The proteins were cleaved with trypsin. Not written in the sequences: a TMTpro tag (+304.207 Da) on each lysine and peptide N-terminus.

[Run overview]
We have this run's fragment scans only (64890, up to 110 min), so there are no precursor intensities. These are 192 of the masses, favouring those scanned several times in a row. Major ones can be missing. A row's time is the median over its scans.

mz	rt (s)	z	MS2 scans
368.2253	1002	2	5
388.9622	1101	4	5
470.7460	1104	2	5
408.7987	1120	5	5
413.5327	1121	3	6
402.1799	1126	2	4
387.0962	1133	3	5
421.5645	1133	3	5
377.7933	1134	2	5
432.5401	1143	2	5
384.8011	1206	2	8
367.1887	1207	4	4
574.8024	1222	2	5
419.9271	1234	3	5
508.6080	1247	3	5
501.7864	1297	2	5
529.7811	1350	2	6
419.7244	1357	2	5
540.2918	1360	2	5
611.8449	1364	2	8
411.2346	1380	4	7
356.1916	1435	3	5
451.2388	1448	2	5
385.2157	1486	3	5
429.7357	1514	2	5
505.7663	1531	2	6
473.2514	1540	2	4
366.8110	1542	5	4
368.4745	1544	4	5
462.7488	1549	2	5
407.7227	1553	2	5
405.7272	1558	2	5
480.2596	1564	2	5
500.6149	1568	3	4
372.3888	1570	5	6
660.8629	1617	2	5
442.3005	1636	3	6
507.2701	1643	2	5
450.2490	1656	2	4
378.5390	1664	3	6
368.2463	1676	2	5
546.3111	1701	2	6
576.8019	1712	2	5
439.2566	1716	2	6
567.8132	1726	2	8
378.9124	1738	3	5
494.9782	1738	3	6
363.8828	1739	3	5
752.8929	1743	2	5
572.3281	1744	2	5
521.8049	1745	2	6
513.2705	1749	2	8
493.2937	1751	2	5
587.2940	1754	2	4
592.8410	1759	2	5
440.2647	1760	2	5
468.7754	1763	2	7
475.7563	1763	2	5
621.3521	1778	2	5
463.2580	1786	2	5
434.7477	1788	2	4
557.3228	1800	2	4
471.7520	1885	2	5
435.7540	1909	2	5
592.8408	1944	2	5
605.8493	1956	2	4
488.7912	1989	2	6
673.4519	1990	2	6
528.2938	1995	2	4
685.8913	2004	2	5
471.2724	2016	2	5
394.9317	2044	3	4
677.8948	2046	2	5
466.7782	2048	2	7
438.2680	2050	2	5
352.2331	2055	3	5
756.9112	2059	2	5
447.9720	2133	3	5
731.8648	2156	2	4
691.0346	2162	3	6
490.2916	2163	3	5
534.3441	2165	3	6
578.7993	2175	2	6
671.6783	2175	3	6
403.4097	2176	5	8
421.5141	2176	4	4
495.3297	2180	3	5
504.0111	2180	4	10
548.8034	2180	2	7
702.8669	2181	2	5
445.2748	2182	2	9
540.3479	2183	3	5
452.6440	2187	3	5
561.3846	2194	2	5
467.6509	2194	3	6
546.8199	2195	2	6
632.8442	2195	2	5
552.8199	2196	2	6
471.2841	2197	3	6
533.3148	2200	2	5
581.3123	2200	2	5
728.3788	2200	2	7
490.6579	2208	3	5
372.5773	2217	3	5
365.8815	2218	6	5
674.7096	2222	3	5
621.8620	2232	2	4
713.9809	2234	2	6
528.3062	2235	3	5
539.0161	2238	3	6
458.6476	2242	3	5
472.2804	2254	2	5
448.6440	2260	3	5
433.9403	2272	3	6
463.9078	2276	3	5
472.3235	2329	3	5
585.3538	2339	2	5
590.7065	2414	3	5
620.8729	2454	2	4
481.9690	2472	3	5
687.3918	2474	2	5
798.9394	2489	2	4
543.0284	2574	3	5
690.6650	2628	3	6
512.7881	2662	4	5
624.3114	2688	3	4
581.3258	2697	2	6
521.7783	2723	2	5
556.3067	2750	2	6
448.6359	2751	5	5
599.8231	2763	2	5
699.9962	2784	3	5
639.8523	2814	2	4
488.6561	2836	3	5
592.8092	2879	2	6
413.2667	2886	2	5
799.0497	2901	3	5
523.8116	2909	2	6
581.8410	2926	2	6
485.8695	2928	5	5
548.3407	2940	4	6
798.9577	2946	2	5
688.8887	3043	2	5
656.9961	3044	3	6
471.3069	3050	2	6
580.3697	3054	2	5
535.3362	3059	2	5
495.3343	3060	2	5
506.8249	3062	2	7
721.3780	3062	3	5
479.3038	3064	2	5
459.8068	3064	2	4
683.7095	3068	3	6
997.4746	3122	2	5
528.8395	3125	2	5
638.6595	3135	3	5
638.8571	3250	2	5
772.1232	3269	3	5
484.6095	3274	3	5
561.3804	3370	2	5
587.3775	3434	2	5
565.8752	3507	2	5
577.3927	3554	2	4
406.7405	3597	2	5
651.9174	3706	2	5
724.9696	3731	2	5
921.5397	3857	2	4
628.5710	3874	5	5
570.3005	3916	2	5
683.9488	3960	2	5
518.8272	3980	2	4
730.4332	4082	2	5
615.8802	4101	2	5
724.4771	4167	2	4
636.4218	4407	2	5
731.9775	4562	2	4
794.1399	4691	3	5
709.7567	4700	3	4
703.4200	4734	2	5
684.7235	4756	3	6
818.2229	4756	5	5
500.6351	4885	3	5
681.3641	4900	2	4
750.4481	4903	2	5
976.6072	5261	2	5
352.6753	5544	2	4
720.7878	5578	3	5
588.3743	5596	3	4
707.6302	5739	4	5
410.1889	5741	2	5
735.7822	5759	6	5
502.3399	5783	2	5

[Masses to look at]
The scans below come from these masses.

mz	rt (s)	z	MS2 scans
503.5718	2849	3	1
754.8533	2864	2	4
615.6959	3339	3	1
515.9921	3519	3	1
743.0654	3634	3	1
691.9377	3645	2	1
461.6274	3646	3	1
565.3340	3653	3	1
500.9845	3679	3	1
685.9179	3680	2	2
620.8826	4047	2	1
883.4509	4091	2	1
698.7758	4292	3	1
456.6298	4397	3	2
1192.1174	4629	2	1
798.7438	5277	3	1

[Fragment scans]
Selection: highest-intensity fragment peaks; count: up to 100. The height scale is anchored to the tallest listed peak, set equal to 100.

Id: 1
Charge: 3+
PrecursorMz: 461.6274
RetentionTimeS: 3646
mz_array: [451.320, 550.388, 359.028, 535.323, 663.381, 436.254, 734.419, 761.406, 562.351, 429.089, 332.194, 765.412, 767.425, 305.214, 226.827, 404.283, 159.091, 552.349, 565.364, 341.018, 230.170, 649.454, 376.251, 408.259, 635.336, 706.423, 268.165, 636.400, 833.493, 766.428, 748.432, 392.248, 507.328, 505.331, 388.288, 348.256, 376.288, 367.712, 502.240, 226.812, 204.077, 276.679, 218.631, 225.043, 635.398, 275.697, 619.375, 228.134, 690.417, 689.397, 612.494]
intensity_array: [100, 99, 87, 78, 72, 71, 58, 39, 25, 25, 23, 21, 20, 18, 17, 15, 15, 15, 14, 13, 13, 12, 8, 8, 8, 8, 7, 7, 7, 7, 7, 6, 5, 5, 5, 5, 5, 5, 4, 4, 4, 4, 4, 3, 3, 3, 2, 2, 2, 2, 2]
Fragment annotation: 451.32 y_1 | 550.39 y_2 | 275.70 y_2++ | 649.45 y_3 | 436.25 b_1 | 535.32 b_2 | 663.38 b_3 | 734.42 b_4 | 833.49 b_5 | 408.26 a_1 | 507.33 a_2 | 706.42 a_4 | 228.13 internal-VQ | 305.21 cleaved tag
Peptide candidates:
#1 MVQAVVK - 99%

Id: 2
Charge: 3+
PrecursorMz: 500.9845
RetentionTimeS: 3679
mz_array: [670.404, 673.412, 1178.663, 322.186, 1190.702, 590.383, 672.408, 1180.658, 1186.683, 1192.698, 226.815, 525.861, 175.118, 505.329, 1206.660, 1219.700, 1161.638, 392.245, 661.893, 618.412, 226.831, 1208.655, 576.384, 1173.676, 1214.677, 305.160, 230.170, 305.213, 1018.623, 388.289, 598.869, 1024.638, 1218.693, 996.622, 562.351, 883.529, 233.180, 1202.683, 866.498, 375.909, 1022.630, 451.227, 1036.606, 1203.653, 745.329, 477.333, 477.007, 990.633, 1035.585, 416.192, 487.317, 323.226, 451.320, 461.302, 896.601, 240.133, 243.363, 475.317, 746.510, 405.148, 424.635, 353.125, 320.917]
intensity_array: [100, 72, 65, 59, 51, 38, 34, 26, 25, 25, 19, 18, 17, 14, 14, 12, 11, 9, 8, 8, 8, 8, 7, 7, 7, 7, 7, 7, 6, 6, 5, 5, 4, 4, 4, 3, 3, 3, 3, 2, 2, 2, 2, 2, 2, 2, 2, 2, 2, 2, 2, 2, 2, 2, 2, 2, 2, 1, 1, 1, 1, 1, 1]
Fragment annotation: 175.12 y_1 | 322.19 y_2 | 451.23 y_3 | 883.53 y_4 | 996.62 y_5 | 392.25 b_1 | 505.33 b_2 | 618.41 b_3 | 525.86 b_4++ | 590.38 b_5++ | 305.16 y_2-NH3 | 866.50 y_4-NH3 | 487.32 b_2-H2O | 477.33 a_2 | 305.21 cleaved tag
Peptide candidates:
#1 SIIKEFR - 99%

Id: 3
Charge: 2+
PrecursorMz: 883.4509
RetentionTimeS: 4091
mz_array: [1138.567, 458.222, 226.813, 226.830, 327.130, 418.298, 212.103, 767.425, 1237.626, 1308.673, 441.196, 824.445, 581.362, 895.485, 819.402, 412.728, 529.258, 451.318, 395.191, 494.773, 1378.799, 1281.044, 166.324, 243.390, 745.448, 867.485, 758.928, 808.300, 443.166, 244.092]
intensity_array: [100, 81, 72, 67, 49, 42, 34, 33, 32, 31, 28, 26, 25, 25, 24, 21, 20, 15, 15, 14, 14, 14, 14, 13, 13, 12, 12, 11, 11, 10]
Fragment annotation: 458.22 y_4 | 529.26 y_5 | 418.30 b_1 | 581.36 b_2 | 767.43 b_4 | 824.45 b_5 | 895.49 b_6 | 1138.57 b_8 | 1237.63 b_9 | 1308.67 b_10 | 441.20 y_4-NH3 | 867.49 a_6 | 212.10 internal-PN | 244.09 internal-QD | 327.13 internal-PND
Peptide candidates:
#1 IYGEGAQDVAPNDI - 99%

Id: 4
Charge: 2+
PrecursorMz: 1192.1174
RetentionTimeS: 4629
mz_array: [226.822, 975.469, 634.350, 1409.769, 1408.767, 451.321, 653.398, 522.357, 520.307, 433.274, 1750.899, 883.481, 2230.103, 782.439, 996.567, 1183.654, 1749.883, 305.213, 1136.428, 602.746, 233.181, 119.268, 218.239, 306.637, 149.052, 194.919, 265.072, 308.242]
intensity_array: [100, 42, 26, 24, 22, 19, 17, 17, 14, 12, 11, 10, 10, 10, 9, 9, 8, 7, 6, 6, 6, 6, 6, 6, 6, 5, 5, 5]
Fragment annotation: 451.32 y_1 | 522.36 y_2 | 653.40 y_3 | 782.44 y_4 | 883.48 y_5 | 996.57 y_6 | 1408.77 y_10 | 1749.88 y_13 | 433.27 b_1 | 520.31 b_2 | 634.35 b_3 | 975.47 b_6 | 305.21 cleaved tag | 1409.77 y_10 isotope | 1750.90 y_13 isotope
Peptide candidates:
#1 QSNPEDPESVLTEMAK - 99%

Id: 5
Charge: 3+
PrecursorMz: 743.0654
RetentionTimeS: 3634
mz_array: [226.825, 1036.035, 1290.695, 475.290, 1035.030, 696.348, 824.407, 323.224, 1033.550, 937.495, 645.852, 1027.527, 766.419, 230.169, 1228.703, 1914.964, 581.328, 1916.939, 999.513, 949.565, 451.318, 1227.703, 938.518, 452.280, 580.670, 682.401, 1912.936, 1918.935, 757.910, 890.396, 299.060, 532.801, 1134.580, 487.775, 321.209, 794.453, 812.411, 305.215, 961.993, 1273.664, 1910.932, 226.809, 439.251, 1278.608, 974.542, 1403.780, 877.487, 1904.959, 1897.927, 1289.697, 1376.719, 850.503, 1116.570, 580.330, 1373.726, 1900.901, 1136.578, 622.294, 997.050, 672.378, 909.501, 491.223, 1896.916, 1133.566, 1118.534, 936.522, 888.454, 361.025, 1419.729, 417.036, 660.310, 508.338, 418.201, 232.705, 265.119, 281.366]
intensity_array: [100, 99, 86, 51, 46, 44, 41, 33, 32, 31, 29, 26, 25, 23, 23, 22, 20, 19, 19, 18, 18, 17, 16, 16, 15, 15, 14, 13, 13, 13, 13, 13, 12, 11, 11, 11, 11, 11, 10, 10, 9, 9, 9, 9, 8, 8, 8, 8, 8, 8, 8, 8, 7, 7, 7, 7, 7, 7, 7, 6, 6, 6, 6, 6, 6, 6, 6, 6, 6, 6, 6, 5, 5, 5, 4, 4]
Fragment annotation: 418.20 y_3 | 850.50 y_4 | 949.57 y_5 | 475.29 y_5++ | 532.80 y_6++ | 1290.70 y_8 | 645.85 y_8++ | 1403.78 y_9 | 766.42 y_10++ | 888.45 y_12++ | 452.28 b_1 | 581.33 b_2 | 696.35 b_3 | 824.41 b_4 | 937.50 b_5 | 1278.61 b_8 | 1273.66 y_8-NH3 | 757.91 y_10-NH3++ | 909.50 a_5 | 305.22 cleaved tag
Peptide candidates:
#1 FEDQLPEDVKNER - 99%

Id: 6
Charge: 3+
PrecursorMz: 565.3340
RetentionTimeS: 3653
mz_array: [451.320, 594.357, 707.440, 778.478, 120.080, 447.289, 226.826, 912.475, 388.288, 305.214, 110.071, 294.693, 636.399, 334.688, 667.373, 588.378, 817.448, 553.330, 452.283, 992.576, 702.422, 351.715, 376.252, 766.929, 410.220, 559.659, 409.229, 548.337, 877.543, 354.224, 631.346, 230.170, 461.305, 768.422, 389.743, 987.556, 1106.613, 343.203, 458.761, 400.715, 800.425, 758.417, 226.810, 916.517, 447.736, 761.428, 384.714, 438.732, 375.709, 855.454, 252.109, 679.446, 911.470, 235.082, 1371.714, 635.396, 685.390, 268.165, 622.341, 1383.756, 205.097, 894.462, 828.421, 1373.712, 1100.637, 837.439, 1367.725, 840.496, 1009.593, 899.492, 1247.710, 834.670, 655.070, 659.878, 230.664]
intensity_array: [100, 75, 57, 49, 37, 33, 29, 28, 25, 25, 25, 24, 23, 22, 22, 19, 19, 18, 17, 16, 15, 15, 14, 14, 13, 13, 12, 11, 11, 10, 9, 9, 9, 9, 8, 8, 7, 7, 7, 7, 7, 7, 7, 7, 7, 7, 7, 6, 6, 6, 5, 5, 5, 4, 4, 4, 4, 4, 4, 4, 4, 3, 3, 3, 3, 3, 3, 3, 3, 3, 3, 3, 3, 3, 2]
Fragment annotation: 451.32 y_1 | 588.38 y_2 | 294.69 y_2++ | 702.42 y_3 | 351.72 y_3++ | 817.45 y_4 | 409.23 y_4++ | 916.52 y_5 | 458.76 y_5++ | 987.56 y_6 | 1100.64 y_7 | 1247.71 y_8 | 659.88 y_9++ | 376.25 b_1 | 447.29 b_2 | 594.36 b_3 | 707.44 b_4 | 778.48 b_5 | 877.54 b_6 | 992.58 b_7 | 1106.61 b_8 | 622.34 b_9++ | 685.39 y_3-NH3 | 343.20 y_3-NH3++ | 800.43 y_4-NH3 | 400.72 y_4-NH3++ | 899.49 y_5-NH3 | 679.45 a_4 | 559.66 p-NH3+++ | 252.11 internal-NH | 110.07 imm. H | 120.08 imm. F | 305.21 cleaved tag
Peptide candidates:
#1 AAFLAVDNHK - 99%
Another precursor seems to contribute: FTNTSGFANK [z=3] - 553.33 b_2 | 636.40 y_3 | 667.37 b_3 | 768.42 b_4 | 855.45 b_5 | 912.48 b_6

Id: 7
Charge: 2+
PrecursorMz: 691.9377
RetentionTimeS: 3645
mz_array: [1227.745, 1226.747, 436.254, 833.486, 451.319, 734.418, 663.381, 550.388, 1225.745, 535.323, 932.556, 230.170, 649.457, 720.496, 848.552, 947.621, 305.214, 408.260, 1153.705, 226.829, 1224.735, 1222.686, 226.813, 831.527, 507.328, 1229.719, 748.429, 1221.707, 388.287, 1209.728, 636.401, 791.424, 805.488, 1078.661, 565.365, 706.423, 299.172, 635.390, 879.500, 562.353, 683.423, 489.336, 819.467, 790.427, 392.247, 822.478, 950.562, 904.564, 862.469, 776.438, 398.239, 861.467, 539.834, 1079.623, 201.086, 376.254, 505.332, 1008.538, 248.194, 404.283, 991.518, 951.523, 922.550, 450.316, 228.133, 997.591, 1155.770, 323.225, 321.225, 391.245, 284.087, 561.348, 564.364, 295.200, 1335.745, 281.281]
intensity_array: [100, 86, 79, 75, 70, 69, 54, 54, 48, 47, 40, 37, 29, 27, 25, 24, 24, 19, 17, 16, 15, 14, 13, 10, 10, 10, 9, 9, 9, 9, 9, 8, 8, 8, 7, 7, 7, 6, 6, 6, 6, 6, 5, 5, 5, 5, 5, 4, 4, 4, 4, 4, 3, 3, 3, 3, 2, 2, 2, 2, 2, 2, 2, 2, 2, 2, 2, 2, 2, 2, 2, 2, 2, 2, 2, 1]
Same neutral mass as scan 1, at another charge and at about the same time. Recurring here: that scan's b_1, b_2, b_3, b_4, b_5, y_1, y_2 and y_3.
Fragment annotation: 451.32 y_1 | 550.39 y_2 | 649.46 y_3 | 720.50 y_4 | 848.55 y_5 | 947.62 y_6 | 436.25 b_1 | 535.32 b_2 | 663.38 b_3 | 734.42 b_4 | 833.49 b_5 | 932.56 b_6 | 831.53 y_5-NH3 | 408.26 a_1 | 507.33 a_2 | 635.39 a_3 | 706.42 a_4 | 805.49 a_5 | 904.56 a_6 | 683.42 p-NH3++ | 228.13 internal-VQ | 299.17 internal-VQA | 398.24 internal-VQAV | 305.21 cleaved tag
Peptide candidates:
#1 MVQAVVK - 99%

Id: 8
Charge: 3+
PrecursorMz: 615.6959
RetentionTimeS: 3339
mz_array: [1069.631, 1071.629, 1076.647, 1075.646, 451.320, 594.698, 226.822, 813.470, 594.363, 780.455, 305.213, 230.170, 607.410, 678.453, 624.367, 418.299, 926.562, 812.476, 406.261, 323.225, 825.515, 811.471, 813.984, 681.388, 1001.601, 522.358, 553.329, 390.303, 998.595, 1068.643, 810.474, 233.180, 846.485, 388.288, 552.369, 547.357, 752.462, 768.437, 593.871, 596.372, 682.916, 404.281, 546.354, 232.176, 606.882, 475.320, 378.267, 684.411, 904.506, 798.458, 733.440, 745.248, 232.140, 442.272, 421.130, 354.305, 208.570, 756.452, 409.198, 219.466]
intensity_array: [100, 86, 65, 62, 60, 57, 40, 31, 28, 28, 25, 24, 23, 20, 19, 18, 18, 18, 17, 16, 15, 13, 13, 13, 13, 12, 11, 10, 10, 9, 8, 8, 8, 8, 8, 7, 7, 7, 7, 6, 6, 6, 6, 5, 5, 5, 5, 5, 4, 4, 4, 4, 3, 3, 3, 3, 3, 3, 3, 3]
Fragment annotation: -
Peptide candidates: unassigned

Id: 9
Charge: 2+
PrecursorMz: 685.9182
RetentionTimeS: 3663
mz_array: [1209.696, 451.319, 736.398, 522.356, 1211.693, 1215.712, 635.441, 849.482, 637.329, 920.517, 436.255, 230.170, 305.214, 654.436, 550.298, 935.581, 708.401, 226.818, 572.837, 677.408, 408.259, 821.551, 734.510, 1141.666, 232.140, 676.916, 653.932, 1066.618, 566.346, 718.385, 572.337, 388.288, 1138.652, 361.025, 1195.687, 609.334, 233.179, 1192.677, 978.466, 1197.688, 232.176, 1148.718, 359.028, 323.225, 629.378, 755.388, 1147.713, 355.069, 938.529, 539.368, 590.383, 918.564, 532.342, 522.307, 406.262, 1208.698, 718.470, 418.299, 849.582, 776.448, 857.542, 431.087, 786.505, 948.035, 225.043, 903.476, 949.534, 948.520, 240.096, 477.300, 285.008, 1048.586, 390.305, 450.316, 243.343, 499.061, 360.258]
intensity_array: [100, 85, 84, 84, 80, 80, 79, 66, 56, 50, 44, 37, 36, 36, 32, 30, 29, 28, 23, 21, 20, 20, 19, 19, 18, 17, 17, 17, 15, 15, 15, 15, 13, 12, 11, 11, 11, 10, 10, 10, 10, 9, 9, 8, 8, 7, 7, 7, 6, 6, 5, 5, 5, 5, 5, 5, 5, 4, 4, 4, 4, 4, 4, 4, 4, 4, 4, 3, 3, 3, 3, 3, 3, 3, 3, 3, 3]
Fragment annotation: 451.32 y_1 | 522.36 y_2 | 635.44 y_3 | 734.51 y_4 | 935.58 y_6 | 436.26 b_1 | 550.30 b_2 | 637.33 b_3 | 736.40 b_4 | 849.48 b_5 | 920.52 b_6 | 918.56 y_6-NH3 | 718.39 b_4-H2O | 408.26 a_1 | 522.31 a_2 | 609.33 a_3 | 708.40 a_4 | 676.92 p-H2O++ | 677.41 p-NH3++ | 305.21 cleaved tag
Peptide candidates:
#1 MNSVLAK - 99%

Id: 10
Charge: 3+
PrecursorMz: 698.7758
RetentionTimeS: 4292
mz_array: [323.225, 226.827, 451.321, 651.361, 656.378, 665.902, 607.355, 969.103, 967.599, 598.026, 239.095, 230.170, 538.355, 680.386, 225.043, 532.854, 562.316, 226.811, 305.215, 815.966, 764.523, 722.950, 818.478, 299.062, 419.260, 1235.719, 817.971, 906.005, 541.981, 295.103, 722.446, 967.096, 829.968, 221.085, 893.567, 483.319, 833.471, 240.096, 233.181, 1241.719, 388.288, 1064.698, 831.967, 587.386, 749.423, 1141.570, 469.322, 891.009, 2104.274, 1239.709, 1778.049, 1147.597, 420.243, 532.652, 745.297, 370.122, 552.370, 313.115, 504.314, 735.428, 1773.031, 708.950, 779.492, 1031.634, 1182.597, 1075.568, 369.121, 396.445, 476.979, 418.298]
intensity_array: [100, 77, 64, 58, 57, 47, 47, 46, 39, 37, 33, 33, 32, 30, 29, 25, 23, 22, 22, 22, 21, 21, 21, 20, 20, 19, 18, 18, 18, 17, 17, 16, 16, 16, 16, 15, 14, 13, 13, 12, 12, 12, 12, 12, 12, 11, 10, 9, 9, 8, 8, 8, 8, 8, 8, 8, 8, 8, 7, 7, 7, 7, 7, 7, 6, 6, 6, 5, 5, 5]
Fragment annotation: 451.32 y_1 | 538.36 y_2 | 764.52 y_4 | 893.57 y_5 | 420.24 b_1 | 483.32 b_3++ | 1064.70 b_4 | 532.85 b_4++ | 665.90 b_6++ | 722.45 b_7++ | 305.22 cleaved tag | 722.95 b_7++ isotope
Peptide candidates:
#1 DKLVHEILSK - 99%

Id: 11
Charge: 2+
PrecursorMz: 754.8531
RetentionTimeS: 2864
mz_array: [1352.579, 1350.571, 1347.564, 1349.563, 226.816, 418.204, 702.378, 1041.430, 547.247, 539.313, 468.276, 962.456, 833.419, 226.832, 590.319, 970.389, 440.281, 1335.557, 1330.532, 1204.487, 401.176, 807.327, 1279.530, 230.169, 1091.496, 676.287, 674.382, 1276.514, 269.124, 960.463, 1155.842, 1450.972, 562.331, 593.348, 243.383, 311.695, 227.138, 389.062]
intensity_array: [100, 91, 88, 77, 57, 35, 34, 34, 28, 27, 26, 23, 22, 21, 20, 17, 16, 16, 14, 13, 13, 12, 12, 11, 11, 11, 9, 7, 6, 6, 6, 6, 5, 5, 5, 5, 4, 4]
Fragment annotation: 418.20 y_3 | 547.25 y_4 | 676.29 y_5 | 807.33 y_6 | 970.39 y_7 | 1041.43 y_8 | 468.28 b_1 | 539.31 b_2 | 702.38 b_3 | 833.42 b_4 | 962.46 b_5 | 1091.50 b_6 | 401.18 y_3-NH3 | 440.28 a_1 | 674.38 a_3
Peptide candidates:
#1 YAYMEENER - 99%

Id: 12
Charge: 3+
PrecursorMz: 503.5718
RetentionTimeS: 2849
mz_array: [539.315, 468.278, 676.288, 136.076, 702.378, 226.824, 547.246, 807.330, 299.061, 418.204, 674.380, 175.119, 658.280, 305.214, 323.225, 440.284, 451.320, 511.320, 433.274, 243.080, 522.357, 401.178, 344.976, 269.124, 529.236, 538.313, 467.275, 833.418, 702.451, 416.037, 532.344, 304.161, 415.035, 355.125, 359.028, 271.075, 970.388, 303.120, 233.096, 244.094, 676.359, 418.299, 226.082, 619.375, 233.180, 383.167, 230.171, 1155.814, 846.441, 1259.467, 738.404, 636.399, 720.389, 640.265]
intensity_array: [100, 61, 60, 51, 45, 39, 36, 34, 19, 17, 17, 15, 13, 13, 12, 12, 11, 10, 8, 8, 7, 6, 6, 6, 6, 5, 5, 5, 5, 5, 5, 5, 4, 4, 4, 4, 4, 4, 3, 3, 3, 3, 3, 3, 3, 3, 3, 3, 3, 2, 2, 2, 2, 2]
Same neutral mass as scan 11, in a different charge state and at about the same time. Recurring here: scan 11's b_2, b_3, b_4, y_3, y_4, y_5, y_6 and y_7.
Fragment annotation: 175.12 y_1 | 304.16 y_2 | 418.20 y_3 | 547.25 y_4 | 676.29 y_5 | 807.33 y_6 | 970.39 y_7 | 468.28 b_1 | 539.32 b_2 | 702.38 b_3 | 833.42 b_4 | 401.18 y_3-NH3 | 529.24 y_4-H2O | 658.28 y_5-H2O | 440.28 a_1 | 511.32 a_2 | 674.38 a_3 | 226.08 internal-EN-H2O | 244.09 internal-EN | 136.08 imm. Y | 305.21 cleaved tag
Peptide candidates:
#1 YAYMEENER - 99%

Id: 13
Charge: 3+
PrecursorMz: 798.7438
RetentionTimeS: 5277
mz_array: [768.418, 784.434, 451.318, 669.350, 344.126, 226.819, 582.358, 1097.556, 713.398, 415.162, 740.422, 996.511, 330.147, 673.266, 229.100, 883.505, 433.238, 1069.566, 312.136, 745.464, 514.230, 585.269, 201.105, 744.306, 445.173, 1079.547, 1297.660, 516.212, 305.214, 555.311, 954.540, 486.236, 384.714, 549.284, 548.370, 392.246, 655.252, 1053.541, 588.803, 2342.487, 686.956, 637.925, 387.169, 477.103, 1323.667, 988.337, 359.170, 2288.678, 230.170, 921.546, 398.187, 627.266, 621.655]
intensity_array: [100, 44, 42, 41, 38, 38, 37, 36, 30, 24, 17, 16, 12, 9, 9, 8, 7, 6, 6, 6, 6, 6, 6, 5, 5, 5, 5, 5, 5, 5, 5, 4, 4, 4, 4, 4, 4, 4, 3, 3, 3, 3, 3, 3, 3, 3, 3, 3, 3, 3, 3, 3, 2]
Fragment annotation: 451.32 y_1 | 582.36 y_2 | 713.40 y_3 | 784.43 y_4 | 883.51 y_5 | 954.54 y_6 | 1069.57 y_7 | 1297.66 y_9 | 392.25 b_1 | 555.31 b_2 | 669.35 b_3 | 768.42 b_4 | 996.51 b_6 | 1097.56 b_7 | 1079.55 b_7-H2O | 740.42 a_4 | 201.11 internal-PM-CO | 229.10 internal-PM | 312.14 internal-PMT-H2O | 330.15 internal-PMT | 344.13 internal-PMD | 415.16 internal-PMDA | 445.17 internal-TPMD | 514.23 internal-PMDAV | 585.27 internal-PMDAVA | 673.27 internal-PMTPMD | 305.21 cleaved tag
Peptide candidates:
#1 SYNVPMTPMDAVAMMK - 99%

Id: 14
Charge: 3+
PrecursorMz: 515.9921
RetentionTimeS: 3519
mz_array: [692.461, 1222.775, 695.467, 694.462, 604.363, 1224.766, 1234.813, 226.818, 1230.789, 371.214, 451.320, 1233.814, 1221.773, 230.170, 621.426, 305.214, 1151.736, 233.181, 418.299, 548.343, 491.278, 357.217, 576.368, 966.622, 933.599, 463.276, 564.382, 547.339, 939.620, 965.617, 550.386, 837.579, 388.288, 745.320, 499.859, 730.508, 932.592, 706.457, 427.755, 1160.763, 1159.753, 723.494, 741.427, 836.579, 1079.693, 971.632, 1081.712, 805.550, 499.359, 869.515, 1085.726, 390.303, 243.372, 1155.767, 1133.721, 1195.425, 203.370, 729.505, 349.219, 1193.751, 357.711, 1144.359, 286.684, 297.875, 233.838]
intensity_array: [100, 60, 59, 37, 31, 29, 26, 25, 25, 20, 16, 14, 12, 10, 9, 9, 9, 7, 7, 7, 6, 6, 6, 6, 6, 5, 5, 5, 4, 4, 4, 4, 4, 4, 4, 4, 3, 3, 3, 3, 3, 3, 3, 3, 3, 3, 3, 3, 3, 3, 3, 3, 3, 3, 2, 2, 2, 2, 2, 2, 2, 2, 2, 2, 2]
Fragment annotation: 451.32 y_1 | 550.39 y_2 | 621.43 y_3 | 692.46 y_4 | 805.55 y_5 | 491.28 b_2 | 604.36 b_3 | 741.43 b_4 | 371.21 b_4++ | 427.76 b_5++ | 463.28 b_6++ | 576.37 a_3 | 305.21 cleaved tag
Peptide candidates:
#1 GT(fo)LHIAAVK - 90%

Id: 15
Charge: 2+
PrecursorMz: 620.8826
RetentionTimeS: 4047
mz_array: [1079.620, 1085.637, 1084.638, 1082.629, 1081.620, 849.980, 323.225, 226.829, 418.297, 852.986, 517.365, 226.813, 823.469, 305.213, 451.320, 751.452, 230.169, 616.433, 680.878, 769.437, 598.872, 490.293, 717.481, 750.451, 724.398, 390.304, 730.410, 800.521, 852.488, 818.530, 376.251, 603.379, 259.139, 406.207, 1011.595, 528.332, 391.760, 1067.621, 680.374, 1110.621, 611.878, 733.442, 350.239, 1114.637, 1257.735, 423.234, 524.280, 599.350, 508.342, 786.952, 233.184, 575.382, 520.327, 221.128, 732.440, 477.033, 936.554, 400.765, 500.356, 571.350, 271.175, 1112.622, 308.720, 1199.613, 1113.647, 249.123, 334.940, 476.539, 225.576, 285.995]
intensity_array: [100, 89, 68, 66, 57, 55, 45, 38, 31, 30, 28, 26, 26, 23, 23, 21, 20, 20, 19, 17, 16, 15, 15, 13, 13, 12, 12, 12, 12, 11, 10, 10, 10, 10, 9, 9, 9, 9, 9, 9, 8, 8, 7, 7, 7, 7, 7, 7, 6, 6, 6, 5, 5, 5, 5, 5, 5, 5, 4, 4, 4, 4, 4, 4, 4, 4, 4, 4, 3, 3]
Fragment annotation: 423.23 y_3 | 524.28 y_4 | 724.40 y_6 | 823.47 y_7 | 418.30 b_1 | 517.37 b_2 | 616.43 b_3 | 717.48 b_4 | 818.53 b_5 | 259.14 y_2-NH3 | 406.21 y_3-NH3 | 800.52 b_5-H2O | 390.30 a_1 | 611.88 p-H2O++ | 305.21 cleaved tag
Peptide candidates:
#1 IVVTTFTR - 99%

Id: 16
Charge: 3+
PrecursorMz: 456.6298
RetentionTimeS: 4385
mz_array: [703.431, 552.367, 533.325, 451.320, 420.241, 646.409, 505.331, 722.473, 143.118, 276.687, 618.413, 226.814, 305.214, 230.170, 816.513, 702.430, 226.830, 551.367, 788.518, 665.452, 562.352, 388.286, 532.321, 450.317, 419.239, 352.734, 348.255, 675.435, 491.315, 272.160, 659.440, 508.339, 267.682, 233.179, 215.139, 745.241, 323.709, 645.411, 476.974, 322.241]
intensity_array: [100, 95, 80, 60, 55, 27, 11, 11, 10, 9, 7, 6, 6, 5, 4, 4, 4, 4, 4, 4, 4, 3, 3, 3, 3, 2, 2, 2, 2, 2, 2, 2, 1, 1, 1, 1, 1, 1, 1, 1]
Fragment annotation: 451.32 y_1 | 552.37 y_2 | 276.69 y_2++ | 665.45 y_3 | 722.47 y_4 | 420.24 b_1 | 533.33 b_2 | 646.41 b_3 | 703.43 b_4 | 816.51 b_5 | 267.68 y_2-H2O++ | 352.73 y_4-H2O++ | 505.33 a_2 | 618.41 a_3 | 675.44 a_4 | 788.52 a_5 | 215.14 internal-IT | 272.16 internal-GIT | 305.21 cleaved tag
Peptide candidates:
#1 DLLGITK - 99%

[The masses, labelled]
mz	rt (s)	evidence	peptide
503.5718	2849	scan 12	YAYMEENER
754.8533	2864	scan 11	YAYMEENER
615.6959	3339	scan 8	not assigned
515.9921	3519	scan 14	GT(fo)LHIAAVK
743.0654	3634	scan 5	FEDQLPEDVKNER
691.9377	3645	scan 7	MVQAVVK
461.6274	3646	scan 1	MVQAVVK
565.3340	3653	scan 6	AAFLAVDNHK
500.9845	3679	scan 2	SIIKEFR
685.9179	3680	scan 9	MNSVLAK
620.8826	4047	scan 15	IVVTTFTR
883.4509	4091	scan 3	IYGEGAQDVAPNDI
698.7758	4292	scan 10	DKLVHEILSK
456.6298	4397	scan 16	DLLGITK
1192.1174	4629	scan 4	QSNPEDPESVLTEMAK
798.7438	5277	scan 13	SYNVPMTPMDAVAMMK